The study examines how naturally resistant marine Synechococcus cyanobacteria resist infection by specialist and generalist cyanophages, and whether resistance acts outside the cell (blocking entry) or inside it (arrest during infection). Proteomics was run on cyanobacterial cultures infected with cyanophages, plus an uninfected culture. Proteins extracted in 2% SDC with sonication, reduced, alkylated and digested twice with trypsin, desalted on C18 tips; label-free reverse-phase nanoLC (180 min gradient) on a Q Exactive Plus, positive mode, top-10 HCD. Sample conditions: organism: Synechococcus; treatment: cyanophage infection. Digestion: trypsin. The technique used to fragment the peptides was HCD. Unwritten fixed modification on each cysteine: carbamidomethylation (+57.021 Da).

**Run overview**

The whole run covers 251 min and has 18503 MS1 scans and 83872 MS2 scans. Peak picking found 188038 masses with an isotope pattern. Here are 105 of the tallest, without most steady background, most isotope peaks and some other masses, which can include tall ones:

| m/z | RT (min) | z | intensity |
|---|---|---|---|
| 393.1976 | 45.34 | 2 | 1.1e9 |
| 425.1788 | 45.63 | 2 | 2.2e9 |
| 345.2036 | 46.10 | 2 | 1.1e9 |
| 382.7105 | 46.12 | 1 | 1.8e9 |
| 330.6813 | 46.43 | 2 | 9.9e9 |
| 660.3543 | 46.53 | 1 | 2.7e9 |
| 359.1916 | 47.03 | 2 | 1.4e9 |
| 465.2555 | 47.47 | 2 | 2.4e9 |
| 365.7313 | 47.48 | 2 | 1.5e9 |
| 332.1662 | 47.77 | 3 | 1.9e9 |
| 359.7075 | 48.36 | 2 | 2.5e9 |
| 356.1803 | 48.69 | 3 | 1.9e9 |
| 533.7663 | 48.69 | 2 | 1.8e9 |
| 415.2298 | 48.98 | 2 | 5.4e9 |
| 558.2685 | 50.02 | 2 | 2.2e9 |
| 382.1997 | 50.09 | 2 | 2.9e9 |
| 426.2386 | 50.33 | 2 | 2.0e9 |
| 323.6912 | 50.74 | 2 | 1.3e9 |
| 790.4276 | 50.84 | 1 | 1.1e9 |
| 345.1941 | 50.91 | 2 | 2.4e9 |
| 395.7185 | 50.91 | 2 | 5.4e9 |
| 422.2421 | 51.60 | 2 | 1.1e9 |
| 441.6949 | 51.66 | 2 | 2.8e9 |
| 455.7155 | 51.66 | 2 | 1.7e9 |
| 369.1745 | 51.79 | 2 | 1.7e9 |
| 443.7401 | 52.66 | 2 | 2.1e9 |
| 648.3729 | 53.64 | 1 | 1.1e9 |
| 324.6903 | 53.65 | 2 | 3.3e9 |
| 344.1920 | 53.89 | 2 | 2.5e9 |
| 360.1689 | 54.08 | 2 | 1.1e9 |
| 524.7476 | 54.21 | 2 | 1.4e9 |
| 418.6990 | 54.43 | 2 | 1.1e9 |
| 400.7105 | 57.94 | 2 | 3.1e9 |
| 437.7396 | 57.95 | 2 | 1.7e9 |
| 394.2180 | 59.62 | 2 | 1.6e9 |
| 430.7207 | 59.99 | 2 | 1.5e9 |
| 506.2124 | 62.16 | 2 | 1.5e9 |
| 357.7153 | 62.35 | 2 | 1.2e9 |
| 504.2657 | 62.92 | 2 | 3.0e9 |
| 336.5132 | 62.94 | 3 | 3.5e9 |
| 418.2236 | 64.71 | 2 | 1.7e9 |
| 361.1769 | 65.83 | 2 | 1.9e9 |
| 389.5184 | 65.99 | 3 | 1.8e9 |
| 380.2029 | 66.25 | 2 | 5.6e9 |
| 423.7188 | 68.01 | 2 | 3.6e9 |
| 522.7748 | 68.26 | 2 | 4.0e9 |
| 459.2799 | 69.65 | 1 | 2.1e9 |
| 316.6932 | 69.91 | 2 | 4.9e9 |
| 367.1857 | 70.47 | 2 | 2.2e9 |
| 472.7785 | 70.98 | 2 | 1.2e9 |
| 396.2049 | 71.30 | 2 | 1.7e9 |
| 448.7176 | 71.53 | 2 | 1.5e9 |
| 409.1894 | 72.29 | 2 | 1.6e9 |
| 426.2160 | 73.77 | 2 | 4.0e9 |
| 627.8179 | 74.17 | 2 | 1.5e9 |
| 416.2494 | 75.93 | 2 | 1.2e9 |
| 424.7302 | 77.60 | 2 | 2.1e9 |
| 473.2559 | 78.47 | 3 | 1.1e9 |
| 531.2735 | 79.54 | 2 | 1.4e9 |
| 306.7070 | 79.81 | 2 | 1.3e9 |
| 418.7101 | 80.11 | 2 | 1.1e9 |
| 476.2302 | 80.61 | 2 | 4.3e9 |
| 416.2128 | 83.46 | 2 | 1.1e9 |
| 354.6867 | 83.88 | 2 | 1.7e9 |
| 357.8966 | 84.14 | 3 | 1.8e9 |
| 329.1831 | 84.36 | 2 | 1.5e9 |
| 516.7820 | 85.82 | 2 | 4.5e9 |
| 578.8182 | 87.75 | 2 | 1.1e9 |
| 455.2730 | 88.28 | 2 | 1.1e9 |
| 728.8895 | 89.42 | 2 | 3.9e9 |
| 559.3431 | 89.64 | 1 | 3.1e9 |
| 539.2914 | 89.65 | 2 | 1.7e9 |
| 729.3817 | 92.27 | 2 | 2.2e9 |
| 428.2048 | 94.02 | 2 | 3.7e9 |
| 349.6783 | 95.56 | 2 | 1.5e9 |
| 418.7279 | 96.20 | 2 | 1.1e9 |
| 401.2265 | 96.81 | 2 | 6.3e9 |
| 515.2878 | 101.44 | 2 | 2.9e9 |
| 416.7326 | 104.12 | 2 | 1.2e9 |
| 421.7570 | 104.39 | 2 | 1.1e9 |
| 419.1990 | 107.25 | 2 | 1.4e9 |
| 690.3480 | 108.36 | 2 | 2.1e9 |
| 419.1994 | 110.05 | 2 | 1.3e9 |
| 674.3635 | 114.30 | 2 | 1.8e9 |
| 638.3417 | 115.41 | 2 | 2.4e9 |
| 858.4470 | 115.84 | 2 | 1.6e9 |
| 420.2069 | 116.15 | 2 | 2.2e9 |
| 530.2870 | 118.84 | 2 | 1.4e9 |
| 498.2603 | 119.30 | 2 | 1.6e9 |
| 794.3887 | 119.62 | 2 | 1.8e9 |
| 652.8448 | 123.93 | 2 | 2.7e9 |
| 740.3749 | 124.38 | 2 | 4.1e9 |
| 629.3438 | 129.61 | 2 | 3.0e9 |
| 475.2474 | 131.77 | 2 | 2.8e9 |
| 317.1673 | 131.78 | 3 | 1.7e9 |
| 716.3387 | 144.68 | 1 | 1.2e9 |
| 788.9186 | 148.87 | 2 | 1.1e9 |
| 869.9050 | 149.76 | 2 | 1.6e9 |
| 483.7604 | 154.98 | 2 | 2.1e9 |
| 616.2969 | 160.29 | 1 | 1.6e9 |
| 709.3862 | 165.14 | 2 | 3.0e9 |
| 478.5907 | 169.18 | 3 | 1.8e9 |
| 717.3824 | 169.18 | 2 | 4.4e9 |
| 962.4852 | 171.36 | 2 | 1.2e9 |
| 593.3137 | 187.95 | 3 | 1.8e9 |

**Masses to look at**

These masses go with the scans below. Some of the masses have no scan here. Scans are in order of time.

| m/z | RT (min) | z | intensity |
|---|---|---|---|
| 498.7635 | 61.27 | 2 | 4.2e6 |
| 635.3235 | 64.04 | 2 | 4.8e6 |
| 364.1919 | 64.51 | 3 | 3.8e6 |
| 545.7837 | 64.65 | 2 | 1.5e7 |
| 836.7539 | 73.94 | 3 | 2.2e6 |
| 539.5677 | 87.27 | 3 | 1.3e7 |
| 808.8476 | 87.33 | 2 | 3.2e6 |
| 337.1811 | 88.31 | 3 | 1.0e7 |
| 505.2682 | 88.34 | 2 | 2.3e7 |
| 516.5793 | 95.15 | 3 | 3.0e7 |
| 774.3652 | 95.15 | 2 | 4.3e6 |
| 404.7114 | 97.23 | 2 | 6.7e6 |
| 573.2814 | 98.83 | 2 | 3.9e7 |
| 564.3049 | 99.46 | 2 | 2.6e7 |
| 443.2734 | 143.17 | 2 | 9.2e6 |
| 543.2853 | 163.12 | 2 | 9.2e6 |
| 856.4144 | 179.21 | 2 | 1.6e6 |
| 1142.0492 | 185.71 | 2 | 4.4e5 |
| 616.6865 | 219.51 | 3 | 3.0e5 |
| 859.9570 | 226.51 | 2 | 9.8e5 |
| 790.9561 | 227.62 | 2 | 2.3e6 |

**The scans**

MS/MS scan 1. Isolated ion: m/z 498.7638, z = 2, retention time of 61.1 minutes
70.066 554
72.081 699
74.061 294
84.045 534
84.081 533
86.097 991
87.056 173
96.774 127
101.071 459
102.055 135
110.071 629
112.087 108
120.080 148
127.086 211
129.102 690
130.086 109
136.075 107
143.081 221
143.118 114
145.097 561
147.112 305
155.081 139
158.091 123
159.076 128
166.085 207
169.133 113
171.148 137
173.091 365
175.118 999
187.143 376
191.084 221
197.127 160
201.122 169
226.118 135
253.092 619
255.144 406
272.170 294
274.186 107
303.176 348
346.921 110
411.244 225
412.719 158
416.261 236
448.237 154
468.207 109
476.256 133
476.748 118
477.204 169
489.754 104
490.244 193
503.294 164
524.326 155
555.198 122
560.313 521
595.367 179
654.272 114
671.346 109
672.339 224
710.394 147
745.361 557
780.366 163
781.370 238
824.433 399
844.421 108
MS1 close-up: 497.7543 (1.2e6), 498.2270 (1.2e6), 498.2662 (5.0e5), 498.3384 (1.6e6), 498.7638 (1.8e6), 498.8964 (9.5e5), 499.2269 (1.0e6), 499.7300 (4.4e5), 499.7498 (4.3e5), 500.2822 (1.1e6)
Best match: TANDAIHVR (0.99)
Peak assignments: 72.08 is immonium V; 74.06 is a1; 86.10 is immonium L/I; 87.06 is immonium N; 110.07 is immonium H; 112.09 is immonium R-17; 145.10 is a2; 155.08 is b2-18; 158.09 is y1-17; 173.09 is b2; 175.12 is y1; 274.19 is y2; 411.24 is y3; 412.72 is y7^2+; 448.24 is y8^2+; 489.75 is prec-18^2+; 490.24 is prec-17^2+; 524.33 is y4; 595.37 is y5; 710.39 is y6; 824.43 is y7

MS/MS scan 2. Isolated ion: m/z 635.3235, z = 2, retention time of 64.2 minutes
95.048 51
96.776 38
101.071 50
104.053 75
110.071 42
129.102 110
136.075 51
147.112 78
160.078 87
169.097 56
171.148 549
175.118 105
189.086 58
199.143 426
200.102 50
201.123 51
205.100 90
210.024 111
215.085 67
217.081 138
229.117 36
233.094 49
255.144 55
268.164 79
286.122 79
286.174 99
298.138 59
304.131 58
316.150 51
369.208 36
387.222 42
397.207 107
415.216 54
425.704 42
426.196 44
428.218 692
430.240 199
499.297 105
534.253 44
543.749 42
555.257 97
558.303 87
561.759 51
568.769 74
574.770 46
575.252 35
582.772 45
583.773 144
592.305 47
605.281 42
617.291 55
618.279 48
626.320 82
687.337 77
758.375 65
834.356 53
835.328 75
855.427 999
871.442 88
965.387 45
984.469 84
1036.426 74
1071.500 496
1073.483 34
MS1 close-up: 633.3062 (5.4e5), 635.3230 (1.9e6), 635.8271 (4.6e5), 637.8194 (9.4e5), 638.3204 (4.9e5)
Best match: VVSEPAEQPASR (0.99)
Peak assignments: 101.07 is immonium Q; 169.10 is int. PA; 171.15 is a2; 175.12 is y1; 189.09 is int. SE-28; 199.14 is b2; 217.08 is int. SE; 268.16 is b3-18; 286.17 is b3; 298.14 is int. EPA; 316.15 is int. VSE; 387.22 is a4; 397.21 is b4-18; 415.22 is b4; 426.20 is int. PAEQ; 428.22 is y8^2+; 430.24 is y4; 626.32 is prec-18^2+; 687.34 is y6; 758.38 is y7; 855.43 is y8; 984.47 is y9; 1071.50 is y10

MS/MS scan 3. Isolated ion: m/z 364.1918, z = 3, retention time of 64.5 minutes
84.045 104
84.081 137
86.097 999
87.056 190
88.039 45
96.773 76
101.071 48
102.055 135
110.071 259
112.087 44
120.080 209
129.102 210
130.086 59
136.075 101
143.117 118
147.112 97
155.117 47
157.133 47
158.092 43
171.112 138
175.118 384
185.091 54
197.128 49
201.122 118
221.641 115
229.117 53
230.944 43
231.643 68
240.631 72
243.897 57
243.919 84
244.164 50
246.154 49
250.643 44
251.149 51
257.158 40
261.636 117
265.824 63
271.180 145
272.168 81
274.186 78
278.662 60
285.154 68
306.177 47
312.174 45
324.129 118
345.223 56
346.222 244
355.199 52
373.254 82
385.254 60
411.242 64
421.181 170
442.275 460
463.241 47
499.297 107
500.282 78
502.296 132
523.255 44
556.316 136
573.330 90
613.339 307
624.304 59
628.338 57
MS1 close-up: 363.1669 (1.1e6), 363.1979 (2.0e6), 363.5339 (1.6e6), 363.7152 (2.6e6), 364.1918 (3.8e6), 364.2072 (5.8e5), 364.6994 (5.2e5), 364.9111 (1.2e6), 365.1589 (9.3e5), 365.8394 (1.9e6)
Best match: HDAPPAEVVR (0.99)
Peak assignments: 84.05 is immonium E-18; 88.04 is immonium D; 102.06 is immonium E; 110.07 is immonium H; 112.09 is immonium R-17; 158.09 is y1-17; 175.12 is y1; 257.16 is y2-17; 274.19 is y2; 324.13 is b3; 373.25 is y3; 421.18 is b4; 502.30 is y4; 573.33 is y5
Likely interfering peptide: LGNPVAR/2 at m/z 363.72, with 171.11 is b2; 246.15 is y2; 285.15 is b3; 345.22 is y3; 442.28 is y4; 556.32 is y5; 613.34 is y6

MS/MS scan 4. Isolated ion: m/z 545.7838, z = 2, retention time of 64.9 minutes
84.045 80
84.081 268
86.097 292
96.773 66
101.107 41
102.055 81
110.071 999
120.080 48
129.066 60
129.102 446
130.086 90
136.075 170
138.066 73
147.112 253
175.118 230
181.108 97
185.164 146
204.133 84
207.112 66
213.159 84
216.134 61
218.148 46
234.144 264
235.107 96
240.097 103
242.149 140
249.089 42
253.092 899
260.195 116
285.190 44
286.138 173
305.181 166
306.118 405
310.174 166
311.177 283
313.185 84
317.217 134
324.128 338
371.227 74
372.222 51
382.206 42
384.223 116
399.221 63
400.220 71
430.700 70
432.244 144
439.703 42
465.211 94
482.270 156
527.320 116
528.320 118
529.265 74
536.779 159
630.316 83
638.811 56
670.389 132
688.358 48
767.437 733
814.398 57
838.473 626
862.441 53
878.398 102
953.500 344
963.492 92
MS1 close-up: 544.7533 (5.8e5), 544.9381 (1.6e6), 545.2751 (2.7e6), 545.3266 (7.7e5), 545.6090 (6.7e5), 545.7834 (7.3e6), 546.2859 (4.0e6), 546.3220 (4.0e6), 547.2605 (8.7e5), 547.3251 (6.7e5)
Best match: HDAPPAEVVR (0.99)
Peak assignments: 84.05 is immonium E-18; 102.06 is immonium E; 110.07 is immonium H; 175.12 is y1; 253.09 is b2; 306.12 is b3-18; 324.13 is b3; 384.22 is y7^2+; 399.22 is int. AEVV; 536.78 is prec-18^2+; 670.39 is y6; 767.44 is y7; 838.47 is y8; 953.50 is y9

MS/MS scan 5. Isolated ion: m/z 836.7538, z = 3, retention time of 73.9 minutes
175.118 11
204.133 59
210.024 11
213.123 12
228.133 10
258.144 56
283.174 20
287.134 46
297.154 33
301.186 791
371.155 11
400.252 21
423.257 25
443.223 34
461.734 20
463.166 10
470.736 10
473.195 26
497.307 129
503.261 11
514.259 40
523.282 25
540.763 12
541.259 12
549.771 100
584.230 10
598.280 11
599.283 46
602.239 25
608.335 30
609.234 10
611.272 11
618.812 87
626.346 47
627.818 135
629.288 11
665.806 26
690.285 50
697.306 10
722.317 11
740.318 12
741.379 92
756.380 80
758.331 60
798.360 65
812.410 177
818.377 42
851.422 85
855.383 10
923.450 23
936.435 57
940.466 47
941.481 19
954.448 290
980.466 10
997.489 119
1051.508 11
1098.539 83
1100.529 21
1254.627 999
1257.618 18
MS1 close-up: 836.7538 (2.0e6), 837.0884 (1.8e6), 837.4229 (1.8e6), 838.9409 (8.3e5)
Best match: no reliable match

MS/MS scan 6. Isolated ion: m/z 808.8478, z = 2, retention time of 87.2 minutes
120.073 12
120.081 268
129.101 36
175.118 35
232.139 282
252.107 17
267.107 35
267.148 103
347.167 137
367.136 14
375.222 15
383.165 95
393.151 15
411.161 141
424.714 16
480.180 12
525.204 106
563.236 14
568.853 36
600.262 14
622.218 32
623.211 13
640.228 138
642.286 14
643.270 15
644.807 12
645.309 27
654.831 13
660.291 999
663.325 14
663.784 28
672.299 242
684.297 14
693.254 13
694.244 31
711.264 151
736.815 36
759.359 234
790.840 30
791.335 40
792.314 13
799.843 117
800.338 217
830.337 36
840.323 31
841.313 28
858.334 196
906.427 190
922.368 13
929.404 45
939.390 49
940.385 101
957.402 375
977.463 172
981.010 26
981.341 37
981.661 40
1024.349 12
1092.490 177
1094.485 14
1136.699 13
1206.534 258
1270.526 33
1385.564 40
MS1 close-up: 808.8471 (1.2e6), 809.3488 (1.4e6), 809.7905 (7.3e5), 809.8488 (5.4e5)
Best match: GSEHNDAFVPTDDGR (0.99)
Peak assignments: 120.08 is immonium F; 175.12 is y1; 232.14 is y2; 252.11 is int. HN; 267.11 is int. EH; 347.17 is y3; 367.14 is int. HND; 383.17 is a4; 393.15 is b4-18; 411.16 is b4; 525.20 is b5; 563.24 is y5; 622.22 is b6-18; 640.23 is b6; 642.29 is y6-18; 643.27 is y6-17; 660.29 is y6; 663.78 is y12-17^2+; 672.30 is y12^2+; 693.25 is b7-18; 694.24 is b7-17; 711.26 is b7; 736.82 is y13^2+; 759.36 is y7; 799.84 is prec-18^2+; 800.34 is prec-17^2+; 830.34 is a8; 840.32 is b8-18; 841.31 is b8-17; 858.33 is b8; 906.43 is y8; 929.40 is a9; 939.39 is b9-18; 957.40 is b9; 977.46 is y9; 1092.49 is y10; 1206.53 is y11; 1270.53 is b12; 1385.56 is b13

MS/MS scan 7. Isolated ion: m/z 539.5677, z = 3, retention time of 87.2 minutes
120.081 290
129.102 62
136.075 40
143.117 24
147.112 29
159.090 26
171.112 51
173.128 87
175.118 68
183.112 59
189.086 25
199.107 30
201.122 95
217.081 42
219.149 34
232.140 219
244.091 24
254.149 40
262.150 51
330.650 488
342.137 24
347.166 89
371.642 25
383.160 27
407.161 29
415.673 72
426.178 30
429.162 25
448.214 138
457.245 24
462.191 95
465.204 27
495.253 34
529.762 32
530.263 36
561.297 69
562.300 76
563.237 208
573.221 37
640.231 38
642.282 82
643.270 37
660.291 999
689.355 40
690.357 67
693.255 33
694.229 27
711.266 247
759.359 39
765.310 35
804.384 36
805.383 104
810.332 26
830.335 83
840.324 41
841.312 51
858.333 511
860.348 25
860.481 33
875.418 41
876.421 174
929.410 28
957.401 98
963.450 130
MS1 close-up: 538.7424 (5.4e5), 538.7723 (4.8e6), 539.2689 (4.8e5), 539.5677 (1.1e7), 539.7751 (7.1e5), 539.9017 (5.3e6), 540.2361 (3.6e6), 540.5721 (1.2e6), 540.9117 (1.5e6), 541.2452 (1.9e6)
Same neutral mass as scan 6, in a different charge state and at about the same time. Shared peaks include scan 6's b8, b9, y1, y2, y3, y5, y6 and y7.
Best match: GSEHNDAFVPTDDGR (0.99)
Peak assignments: 120.08 is immonium F; 171.11 is int. PT-28; 175.12 is y1; 189.09 is int. SE-28; 199.11 is int. PT; 217.08 is int. SE; 232.14 is y2; 330.65 is y6^2+; 347.17 is y3; 429.16 is int. PTDD; 462.19 is y4; 563.24 is y5; 640.23 is b6; 642.28 is y6-18; 643.27 is y6-17; 660.29 is y6; 693.26 is b7-18; 711.27 is b7; 759.36 is y7; 830.34 is a8; 840.32 is b8-18; 841.31 is b8-17; 858.33 is b8; 929.41 is a9; 957.40 is b9
Likely interfering peptide: LSADQIGESR/2 at m/z 538.27, with 201.12 is b2; 262.15 is y2; 448.21 is y4; 561.30 is y5; 689.36 is y6; 804.38 is y7; 875.42 is y8

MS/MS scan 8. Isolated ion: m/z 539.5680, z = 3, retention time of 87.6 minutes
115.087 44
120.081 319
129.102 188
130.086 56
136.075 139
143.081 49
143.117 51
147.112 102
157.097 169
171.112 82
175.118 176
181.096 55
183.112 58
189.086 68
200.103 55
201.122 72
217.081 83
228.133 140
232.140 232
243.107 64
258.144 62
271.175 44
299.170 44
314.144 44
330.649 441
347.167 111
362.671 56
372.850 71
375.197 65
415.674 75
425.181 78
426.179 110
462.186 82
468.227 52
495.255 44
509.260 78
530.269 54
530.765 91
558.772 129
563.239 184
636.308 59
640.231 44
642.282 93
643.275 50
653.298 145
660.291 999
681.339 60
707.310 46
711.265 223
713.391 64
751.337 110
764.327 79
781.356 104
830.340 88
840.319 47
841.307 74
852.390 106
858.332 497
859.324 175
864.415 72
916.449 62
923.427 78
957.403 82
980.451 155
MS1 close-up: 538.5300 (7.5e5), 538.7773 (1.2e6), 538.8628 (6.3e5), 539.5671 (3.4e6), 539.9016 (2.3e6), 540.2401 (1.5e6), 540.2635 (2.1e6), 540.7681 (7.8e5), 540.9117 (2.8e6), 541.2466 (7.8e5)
Same precursor as scan 7 and at about the same time. Shared peaks include that scan's b8, b9, y1, y2, y3, y5, y6 and y6^2+.
Best match: GSEHNDAFVPTDDGR (0.99)
Peak assignments: 120.08 is immonium F; 175.12 is y1; 189.09 is int. SE-28; 217.08 is int. SE; 232.14 is y2; 330.65 is y6^2+; 347.17 is y3; 563.24 is y5; 640.23 is b6; 642.28 is y6-18; 660.29 is y6; 711.27 is b7; 830.34 is a8; 840.32 is b8-18; 841.31 is b8-17; 858.33 is b8; 957.40 is b9
Likely interfering peptide: VGAAQIDMM[+15.9949]K/2 at m/z 540.26, with 147.11 is y1; 157.10 is b2; 228.13 is b3; 299.17 is b4; 653.30 is y5; 781.36 is y6; 852.39 is y7; 923.43 is y8; 980.45 is y9

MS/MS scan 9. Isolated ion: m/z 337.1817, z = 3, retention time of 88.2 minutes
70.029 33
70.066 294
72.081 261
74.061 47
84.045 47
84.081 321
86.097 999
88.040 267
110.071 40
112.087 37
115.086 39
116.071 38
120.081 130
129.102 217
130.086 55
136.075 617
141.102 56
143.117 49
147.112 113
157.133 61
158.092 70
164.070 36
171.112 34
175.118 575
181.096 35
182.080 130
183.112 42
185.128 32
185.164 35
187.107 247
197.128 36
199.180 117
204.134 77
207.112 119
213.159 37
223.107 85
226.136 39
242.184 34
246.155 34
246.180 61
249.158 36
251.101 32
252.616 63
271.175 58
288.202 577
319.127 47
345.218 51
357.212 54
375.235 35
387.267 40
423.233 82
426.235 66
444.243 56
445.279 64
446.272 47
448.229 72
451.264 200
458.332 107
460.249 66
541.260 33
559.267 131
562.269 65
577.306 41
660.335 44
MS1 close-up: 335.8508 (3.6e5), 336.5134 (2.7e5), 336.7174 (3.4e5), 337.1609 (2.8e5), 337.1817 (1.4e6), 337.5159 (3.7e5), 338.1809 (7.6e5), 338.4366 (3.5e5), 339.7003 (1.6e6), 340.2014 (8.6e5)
Best match: KLDSDYLR (0.99)
Peak assignments: 84.08 is immonium K-17; 86.10 is immonium L/I; 88.04 is immonium D; 112.09 is immonium R-17; 136.08 is immonium Y; 158.09 is y1-17; 175.12 is y1; 226.14 is y3^2+; 242.18 is b2; 271.18 is y2-17; 288.20 is y2; 357.21 is b3; 426.24 is b4-18; 444.24 is b4; 451.26 is y3; 541.26 is b5-18; 559.27 is b5

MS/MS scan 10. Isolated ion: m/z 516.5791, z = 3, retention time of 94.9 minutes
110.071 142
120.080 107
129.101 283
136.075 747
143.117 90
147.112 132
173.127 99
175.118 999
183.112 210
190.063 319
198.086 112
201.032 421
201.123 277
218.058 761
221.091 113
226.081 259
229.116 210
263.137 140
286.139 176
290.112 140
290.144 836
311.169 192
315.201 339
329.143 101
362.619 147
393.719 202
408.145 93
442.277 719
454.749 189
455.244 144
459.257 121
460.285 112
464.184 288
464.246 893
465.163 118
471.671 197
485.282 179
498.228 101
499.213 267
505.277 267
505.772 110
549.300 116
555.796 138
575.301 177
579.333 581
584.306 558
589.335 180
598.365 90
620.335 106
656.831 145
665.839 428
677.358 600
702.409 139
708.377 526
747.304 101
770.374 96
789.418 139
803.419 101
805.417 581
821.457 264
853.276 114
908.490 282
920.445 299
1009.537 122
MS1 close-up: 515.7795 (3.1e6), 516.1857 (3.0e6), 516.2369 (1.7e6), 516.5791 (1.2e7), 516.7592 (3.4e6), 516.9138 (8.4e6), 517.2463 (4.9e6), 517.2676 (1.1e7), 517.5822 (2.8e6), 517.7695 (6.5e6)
Best match: GCYGTTSIEHPAVR (0.99)
Peak assignments: 110.07 is immonium H; 136.08 is immonium Y; 173.13 is int. SI-28; 175.12 is y1; 183.11 is int. SI-18; 190.06 is a2; 201.12 is int. SI; 218.06 is b2; 221.09 is int. YG; 442.28 is y4; 454.75 is y8^2+; 505.28 is y9^2+; 555.80 is y10^2+; 575.30 is y11-18^2+; 579.33 is y5; 584.31 is y11^2+; 656.83 is y12-18^2+; 665.84 is y12^2+; 708.38 is y6; 821.46 is y7; 908.49 is y8; 1009.54 is y9

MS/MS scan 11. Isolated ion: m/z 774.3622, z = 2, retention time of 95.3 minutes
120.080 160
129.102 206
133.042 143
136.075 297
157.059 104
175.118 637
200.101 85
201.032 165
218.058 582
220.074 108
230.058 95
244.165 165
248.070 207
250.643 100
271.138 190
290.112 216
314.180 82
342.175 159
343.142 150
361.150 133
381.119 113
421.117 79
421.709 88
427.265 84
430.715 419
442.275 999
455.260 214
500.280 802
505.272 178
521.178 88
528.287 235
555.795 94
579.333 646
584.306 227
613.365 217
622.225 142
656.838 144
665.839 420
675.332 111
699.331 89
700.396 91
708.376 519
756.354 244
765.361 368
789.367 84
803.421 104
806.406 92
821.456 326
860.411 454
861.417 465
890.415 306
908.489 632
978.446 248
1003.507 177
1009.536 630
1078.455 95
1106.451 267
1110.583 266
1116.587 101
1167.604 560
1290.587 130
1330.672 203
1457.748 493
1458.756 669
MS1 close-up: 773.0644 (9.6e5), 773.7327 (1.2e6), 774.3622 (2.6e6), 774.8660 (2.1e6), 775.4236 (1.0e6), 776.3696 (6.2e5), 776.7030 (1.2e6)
Same neutral mass as scan 10, at another charge and at about the same time. Recurring here: scan 10's y6, y7, y8, y9, y9^2+, y10^2+, y11^2+ and y12^2+.
Best match: GCYGTTSIEHPAVR (0.99)
Peak assignments: 133.04 is immonium C(cam); 136.08 is immonium Y; 175.12 is y1; 218.06 is b2; 381.12 is b3; 442.28 is y4; 505.27 is y9^2+; 521.18 is b5-18; 555.80 is y10^2+; 579.33 is y5; 584.31 is y11^2+; 622.23 is b6-18; 656.84 is y12-18^2+; 665.84 is y12^2+; 708.38 is y6; 765.36 is prec-18^2+; 821.46 is y7; 908.49 is y8; 1009.54 is y9; 1078.46 is a10; 1106.45 is b10; 1110.58 is y10; 1167.60 is y11; 1330.67 is y12

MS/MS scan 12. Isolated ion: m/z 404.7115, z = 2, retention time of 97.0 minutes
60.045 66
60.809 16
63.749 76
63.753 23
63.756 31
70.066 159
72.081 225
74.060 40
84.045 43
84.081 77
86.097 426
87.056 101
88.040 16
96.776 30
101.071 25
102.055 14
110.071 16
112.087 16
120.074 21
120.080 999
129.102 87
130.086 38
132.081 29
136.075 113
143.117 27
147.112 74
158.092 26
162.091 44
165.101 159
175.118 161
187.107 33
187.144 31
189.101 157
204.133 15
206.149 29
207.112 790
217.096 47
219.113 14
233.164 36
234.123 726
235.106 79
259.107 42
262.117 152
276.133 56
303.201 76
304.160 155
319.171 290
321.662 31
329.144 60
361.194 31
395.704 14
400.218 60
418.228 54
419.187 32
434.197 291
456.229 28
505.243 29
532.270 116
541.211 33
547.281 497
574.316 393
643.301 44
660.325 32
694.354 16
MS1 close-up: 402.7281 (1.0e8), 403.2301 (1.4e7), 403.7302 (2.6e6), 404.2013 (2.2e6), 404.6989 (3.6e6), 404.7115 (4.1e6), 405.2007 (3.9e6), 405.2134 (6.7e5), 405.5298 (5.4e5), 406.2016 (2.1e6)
Best match: SFGVDGVK (0.99)
Peak assignments: 60.05 is a1; 72.08 is immonium V; 84.08 is immonium K-17; 88.04 is immonium D; 120.08 is immonium F; 129.10 is y1-18; 130.09 is y1-17; 147.11 is y1; 207.11 is a2; 217.10 is b2-18; 235.11 is b2; 303.20 is y3; 329.14 is int. GVDG; 361.19 is y7^2+; 395.70 is prec-18^2+; 400.22 is y4-18; 418.23 is y4; 419.19 is int. FGVD; 574.32 is y6

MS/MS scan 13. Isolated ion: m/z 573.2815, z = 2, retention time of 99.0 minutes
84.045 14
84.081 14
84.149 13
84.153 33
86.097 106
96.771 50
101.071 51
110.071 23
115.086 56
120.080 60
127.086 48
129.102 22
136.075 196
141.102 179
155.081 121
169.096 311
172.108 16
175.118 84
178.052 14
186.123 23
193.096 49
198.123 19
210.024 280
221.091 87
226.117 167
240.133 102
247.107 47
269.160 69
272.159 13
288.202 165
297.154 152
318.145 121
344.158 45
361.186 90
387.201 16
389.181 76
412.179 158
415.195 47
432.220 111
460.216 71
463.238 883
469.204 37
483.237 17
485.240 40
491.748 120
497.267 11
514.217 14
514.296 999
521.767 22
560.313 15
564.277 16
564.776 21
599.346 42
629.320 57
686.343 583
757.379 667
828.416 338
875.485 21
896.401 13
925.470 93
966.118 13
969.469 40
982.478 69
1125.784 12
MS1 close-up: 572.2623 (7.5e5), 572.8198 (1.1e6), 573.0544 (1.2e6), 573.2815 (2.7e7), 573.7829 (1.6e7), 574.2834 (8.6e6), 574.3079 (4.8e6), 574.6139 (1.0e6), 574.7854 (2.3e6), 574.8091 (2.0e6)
Best match: YGPAAGDPELR (0.99)
Peak assignments: 84.05 is immonium E-18; 86.10 is immonium L/I; 127.09 is int. GP-28; 136.08 is immonium Y; 141.10 is int. PA-28; 155.08 is int. GP; 169.10 is int. PA; 175.12 is y1; 193.10 is a2; 221.09 is b2; 226.12 is int. GPA; 240.13 is int. PAA; 288.20 is y2; 297.15 is int. GPAA; 318.15 is b3; 361.19 is a4; 389.18 is b4; 412.18 is int. PAAGD; 432.22 is a5; 460.22 is b5; 463.24 is y9^2+; 483.24 is y10-17^2+; 491.75 is y10^2+; 497.27 is y4-17; 514.30 is y4; 564.28 is prec-18^2+; 564.78 is prec-18^2+ isotope; 629.32 is y5; 686.34 is y6; 757.38 is y7; 828.42 is y8; 925.47 is y9

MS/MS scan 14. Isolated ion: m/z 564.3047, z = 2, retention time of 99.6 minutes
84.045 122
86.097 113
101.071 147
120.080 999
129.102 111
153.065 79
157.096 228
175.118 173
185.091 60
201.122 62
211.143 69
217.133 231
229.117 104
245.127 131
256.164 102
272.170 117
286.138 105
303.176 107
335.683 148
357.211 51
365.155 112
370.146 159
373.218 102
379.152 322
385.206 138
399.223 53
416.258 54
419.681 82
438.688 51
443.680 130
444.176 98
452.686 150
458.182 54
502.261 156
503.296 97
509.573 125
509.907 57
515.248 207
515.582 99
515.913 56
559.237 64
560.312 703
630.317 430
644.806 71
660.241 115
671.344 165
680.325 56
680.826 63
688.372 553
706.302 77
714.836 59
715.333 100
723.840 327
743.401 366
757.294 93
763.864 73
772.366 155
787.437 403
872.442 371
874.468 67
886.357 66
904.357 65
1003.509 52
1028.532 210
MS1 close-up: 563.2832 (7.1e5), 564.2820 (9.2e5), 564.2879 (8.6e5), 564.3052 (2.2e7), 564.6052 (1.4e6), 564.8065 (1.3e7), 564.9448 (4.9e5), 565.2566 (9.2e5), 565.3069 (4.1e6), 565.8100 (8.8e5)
Best match: VGVEIQETPR (0.99)
Peak assignments: 84.05 is immonium E-18; 86.10 is immonium L/I; 101.07 is immonium Q; 129.10 is a2; 157.10 is b2; 175.12 is y1; 256.16 is b3; 272.17 is y2; 286.14 is int. GVE; 357.21 is a4; 373.22 is y3; 385.21 is b4; 399.22 is int. GVEI; 502.26 is y4; 630.32 is y5; 743.40 is y6; 872.44 is y7; 1028.53 is y9

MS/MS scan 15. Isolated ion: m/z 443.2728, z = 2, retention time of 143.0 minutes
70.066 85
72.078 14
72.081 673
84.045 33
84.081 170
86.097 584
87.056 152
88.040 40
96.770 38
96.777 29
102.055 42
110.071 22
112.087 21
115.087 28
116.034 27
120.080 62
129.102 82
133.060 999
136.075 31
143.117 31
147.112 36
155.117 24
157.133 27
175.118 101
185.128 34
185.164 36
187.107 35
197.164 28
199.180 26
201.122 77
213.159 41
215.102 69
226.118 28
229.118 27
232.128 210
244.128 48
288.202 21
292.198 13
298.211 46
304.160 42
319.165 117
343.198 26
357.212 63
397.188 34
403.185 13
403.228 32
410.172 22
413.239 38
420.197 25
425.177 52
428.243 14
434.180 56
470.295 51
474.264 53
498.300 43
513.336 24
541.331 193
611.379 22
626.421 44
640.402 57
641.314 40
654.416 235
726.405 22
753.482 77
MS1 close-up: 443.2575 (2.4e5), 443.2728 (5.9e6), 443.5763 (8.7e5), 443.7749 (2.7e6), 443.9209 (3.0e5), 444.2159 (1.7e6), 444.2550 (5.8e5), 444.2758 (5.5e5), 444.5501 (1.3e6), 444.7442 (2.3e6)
Best match: KDILAIVN (0.99)
Peak assignments: 72.08 is immonium V; 84.08 is immonium K-17; 86.10 is immonium L/I; 87.06 is immonium N; 88.04 is immonium D; 116.03 is y1-17; 133.06 is y1; 157.13 is int. LA-28; 185.13 is int. LA; 185.16 is int. IV-28; 201.12 is int. DI-28; 213.16 is int. IV; 215.10 is y2-17; 226.12 is b2-18; 229.12 is int. DI; 232.13 is y2; 244.13 is b2; 298.21 is int. ILA; 357.21 is b3; 413.24 is int. DILA; 470.30 is b4; 513.34 is a5; 541.33 is b5; 626.42 is a6; 654.42 is b6; 753.48 is b7

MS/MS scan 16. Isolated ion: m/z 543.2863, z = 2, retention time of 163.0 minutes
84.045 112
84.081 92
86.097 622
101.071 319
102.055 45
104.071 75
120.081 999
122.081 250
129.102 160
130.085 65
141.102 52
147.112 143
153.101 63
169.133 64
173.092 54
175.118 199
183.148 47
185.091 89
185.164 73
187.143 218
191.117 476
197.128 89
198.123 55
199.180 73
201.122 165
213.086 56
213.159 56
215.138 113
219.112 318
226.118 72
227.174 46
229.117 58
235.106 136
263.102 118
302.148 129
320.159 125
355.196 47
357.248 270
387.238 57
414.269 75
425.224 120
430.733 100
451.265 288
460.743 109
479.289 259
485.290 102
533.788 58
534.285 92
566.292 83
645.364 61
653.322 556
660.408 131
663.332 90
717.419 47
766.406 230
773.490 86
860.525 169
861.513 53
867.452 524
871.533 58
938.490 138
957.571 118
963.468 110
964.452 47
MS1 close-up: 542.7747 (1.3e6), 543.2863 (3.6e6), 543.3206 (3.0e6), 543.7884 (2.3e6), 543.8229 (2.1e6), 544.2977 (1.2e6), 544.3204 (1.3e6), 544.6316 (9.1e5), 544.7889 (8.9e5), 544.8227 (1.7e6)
Best match: FATLSDLYR (0.99)
Peak assignments: 86.10 is immonium L/I; 120.08 is immonium F; 173.09 is int. AT; 175.12 is y1; 187.14 is int. TL-28; 191.12 is a2; 197.13 is int. TL-18; 201.12 is int. LS; 215.14 is int. TL; 219.11 is b2; 229.12 is int. DL; 302.15 is b3-18; 320.16 is b3; 425.22 is y7-18^2+; 451.27 is y3; 460.74 is y8-18^2+; 566.29 is y4; 653.32 is y5; 766.41 is y6; 867.45 is y7; 938.49 is y8

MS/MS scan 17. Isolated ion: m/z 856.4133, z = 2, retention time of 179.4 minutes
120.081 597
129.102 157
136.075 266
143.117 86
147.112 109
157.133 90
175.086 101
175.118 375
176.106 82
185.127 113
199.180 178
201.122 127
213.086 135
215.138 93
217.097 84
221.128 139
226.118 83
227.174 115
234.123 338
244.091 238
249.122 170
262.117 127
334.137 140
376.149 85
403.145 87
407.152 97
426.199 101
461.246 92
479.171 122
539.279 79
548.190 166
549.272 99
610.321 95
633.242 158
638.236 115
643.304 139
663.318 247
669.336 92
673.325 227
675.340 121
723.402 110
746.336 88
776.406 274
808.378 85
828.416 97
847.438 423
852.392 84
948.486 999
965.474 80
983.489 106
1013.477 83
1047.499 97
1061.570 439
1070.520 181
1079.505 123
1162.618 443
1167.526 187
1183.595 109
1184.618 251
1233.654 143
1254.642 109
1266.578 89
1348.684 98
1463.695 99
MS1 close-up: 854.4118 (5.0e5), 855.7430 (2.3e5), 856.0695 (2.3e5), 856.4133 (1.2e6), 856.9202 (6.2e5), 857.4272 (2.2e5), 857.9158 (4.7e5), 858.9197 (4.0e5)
Best match: FTDDATITALNSTWR (0.99)
Peak assignments: 120.08 is immonium F; 157.13 is int. AL-28; 175.12 is y1; 185.13 is int. AL; 215.14 is int. TI; 221.13 is a2; 249.12 is b2; 403.15 is int. TDDA; 479.17 is b4; 549.27 is y4; 663.32 is y5; 746.34 is b7-18; 776.41 is y6; 847.44 is y7; 948.49 is y8; 1061.57 is y9; 1162.62 is y10; 1233.65 is y11; 1348.68 is y12; 1463.70 is y13

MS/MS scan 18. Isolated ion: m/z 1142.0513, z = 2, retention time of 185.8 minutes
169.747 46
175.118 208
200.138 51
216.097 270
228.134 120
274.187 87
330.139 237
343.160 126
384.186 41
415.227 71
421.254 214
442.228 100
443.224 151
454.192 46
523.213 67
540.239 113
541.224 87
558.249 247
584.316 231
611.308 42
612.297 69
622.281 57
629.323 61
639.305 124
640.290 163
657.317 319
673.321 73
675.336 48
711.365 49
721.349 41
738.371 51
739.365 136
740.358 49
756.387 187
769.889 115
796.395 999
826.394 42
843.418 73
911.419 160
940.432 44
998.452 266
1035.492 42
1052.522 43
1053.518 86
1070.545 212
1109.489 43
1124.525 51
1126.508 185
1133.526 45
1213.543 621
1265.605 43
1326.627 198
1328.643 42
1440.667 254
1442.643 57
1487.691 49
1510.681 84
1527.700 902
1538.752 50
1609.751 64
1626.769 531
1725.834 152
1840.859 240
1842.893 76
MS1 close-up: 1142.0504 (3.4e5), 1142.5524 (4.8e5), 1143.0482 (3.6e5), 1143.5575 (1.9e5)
Best match: SQNLDVVSNLSQSDPDYFVR (0.99)
Peak assignments: 175.12 is y1; 200.14 is int. NL-28; 216.10 is b2; 228.13 is int. NL; 274.19 is y2; 330.14 is b3; 343.16 is int. NLD; 415.23 is a4; 421.25 is y3; 442.23 is int. NLDV; 443.22 is b4; 523.21 is int. PDYF; 540.24 is b5-18; 541.22 is b5-17; 558.25 is b5; 584.32 is y4; 622.28 is int. PDYFV; 629.32 is a6; 639.31 is b6-18; 640.29 is b6-17; 657.32 is b6; 738.37 is b7-18; 739.37 is b7-17; 756.39 is b7; 796.40 is y6; 826.39 is b8-17; 843.42 is b8; 911.42 is y7; 940.43 is b9-17; 998.45 is y8; 1052.52 is b10-18; 1053.52 is b10-17; 1070.55 is b10; 1109.49 is y9-17; 1126.51 is y9; 1133.53 is prec-17^2+; 1213.54 is y10; 1326.63 is y11; 1440.67 is y12; 1487.69 is b14; 1510.68 is y13-17; 1527.70 is y13; 1609.75 is y14-17; 1626.77 is y14; 1725.83 is y15; 1840.86 is y16

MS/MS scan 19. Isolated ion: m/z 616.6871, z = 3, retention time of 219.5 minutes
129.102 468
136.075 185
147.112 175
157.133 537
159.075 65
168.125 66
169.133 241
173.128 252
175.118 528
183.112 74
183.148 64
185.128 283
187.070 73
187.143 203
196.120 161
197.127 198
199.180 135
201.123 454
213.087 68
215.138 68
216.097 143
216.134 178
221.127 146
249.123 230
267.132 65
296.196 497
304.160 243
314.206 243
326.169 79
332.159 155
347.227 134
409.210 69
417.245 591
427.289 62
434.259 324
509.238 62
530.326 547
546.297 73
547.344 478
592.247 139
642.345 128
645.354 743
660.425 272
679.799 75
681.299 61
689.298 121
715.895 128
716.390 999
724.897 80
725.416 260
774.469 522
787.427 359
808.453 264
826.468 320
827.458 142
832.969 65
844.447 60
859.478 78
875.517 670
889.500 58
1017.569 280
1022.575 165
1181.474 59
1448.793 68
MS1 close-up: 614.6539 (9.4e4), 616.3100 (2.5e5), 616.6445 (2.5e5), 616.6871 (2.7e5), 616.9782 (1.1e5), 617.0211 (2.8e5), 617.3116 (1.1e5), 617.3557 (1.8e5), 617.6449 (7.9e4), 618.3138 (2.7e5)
Best match: no confident match

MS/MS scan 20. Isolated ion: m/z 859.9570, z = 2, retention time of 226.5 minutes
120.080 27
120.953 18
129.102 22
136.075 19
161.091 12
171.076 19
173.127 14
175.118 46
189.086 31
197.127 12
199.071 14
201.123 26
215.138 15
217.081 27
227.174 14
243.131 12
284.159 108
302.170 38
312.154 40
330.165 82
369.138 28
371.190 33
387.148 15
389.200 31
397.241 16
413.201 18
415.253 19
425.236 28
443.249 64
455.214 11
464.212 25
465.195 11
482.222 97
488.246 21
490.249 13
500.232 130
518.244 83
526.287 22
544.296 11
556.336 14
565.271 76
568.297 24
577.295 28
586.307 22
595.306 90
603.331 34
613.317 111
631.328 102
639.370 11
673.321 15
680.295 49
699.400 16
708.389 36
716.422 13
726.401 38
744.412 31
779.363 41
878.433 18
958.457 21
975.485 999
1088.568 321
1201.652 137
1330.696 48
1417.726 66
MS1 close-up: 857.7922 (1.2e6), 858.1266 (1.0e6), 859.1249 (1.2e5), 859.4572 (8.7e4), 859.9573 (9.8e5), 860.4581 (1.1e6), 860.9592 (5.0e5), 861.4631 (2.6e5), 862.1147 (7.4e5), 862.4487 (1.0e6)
Best match: STLSEILPVVDNFER (0.90)
Peak assignments: 120.08 is immonium F; 161.09 is a2; 171.08 is b2-18; 173.13 is int. LS-28; 175.12 is y1; 189.09 is b2; 197.13 is int. PV; 199.07 is int. SE-18; 201.12 is int. LS; 215.14 is int. TL; 217.08 is int. SE; 227.17 is int. IL; 243.13 is int. EI; 284.16 is b3-18; 302.17 is b3; 312.15 is int. LSE-18; 330.17 is int. LSE; 371.19 is b4-18; 389.20 is b4; 443.25 is int. LSEI; 488.25 is y8^2+; 490.25 is a5; 500.23 is b5-18; 518.24 is b5; 565.27 is y4; 603.33 is a6; 613.32 is b6-18; 631.33 is b6; 680.30 is y5; 726.40 is b7-18; 744.41 is b7; 779.36 is y6; 878.43 is y7; 958.46 is y8-17; 975.49 is y8; 1088.57 is y9; 1201.65 is y10; 1330.70 is y11; 1417.73 is y12

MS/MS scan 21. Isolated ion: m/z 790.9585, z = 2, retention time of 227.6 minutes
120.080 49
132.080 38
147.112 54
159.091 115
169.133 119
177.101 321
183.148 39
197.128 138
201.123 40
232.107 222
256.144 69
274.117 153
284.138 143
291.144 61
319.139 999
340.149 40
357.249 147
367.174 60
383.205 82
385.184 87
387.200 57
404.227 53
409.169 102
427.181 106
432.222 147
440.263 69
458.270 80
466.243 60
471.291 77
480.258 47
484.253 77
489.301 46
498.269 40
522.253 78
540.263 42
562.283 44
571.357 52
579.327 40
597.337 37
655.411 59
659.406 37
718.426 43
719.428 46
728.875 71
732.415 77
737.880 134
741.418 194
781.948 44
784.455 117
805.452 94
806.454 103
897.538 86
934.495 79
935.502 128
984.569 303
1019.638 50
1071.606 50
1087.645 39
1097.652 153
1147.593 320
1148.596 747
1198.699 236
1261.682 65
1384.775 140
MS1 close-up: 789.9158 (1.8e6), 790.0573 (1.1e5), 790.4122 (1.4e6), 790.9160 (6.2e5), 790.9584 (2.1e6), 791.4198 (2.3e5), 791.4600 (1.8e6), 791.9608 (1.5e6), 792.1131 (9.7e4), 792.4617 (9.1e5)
Best match: VPWTISIEALNPIK (0.99)
Peak assignments: 147.11 is y1; 159.09 is immonium W; 169.13 is a2; 197.13 is b2; 357.25 is y3; 367.17 is int. PWT-18; 383.21 is b3; 385.18 is int. PWT; 440.26 is y8-18^2+; 466.24 is b4-18; 471.29 is y4; 484.25 is b4; 498.27 is int. PWTI; 579.33 is b5-18; 597.34 is b5; 655.41 is y6; 732.42 is y13-18^2+; 741.42 is y13^2+; 781.95 is prec-18^2+; 784.46 is y7; 897.54 is y8; 984.57 is y9; 1097.65 is y10; 1198.70 is y11; 1384.78 is y12

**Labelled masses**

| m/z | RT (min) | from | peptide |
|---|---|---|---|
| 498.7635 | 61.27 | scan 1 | TANDAIHVR |
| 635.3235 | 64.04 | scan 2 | VVSEPAEQPASR |
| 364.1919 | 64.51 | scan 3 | HDAPPAEVVR |
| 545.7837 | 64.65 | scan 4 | HDAPPAEVVR |
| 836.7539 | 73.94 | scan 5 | unlabelled |
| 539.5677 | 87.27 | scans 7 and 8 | GSEHNDAFVPTDDGR |
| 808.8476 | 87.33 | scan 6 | GSEHNDAFVPTDDGR |
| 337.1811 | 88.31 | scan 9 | KLDSDYLR |
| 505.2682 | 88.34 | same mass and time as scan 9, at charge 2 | KLDSDYLR |
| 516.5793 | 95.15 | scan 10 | GCYGTTSIEHPAVR |
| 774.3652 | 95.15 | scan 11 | GCYGTTSIEHPAVR |
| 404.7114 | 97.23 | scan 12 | SFGVDGVK |
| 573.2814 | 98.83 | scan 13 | YGPAAGDPELR |
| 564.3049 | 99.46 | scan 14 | VGVEIQETPR |
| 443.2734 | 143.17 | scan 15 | KDILAIVN |
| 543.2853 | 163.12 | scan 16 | FATLSDLYR |
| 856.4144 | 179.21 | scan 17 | FTDDATITALNSTWR |
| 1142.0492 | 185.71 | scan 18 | SQNLDVVSNLSQSDPDYFVR |
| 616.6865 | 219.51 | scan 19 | unlabelled |
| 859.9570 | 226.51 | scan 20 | STLSEILPVVDNFER |
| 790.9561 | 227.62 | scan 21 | VPWTISIEALNPIK |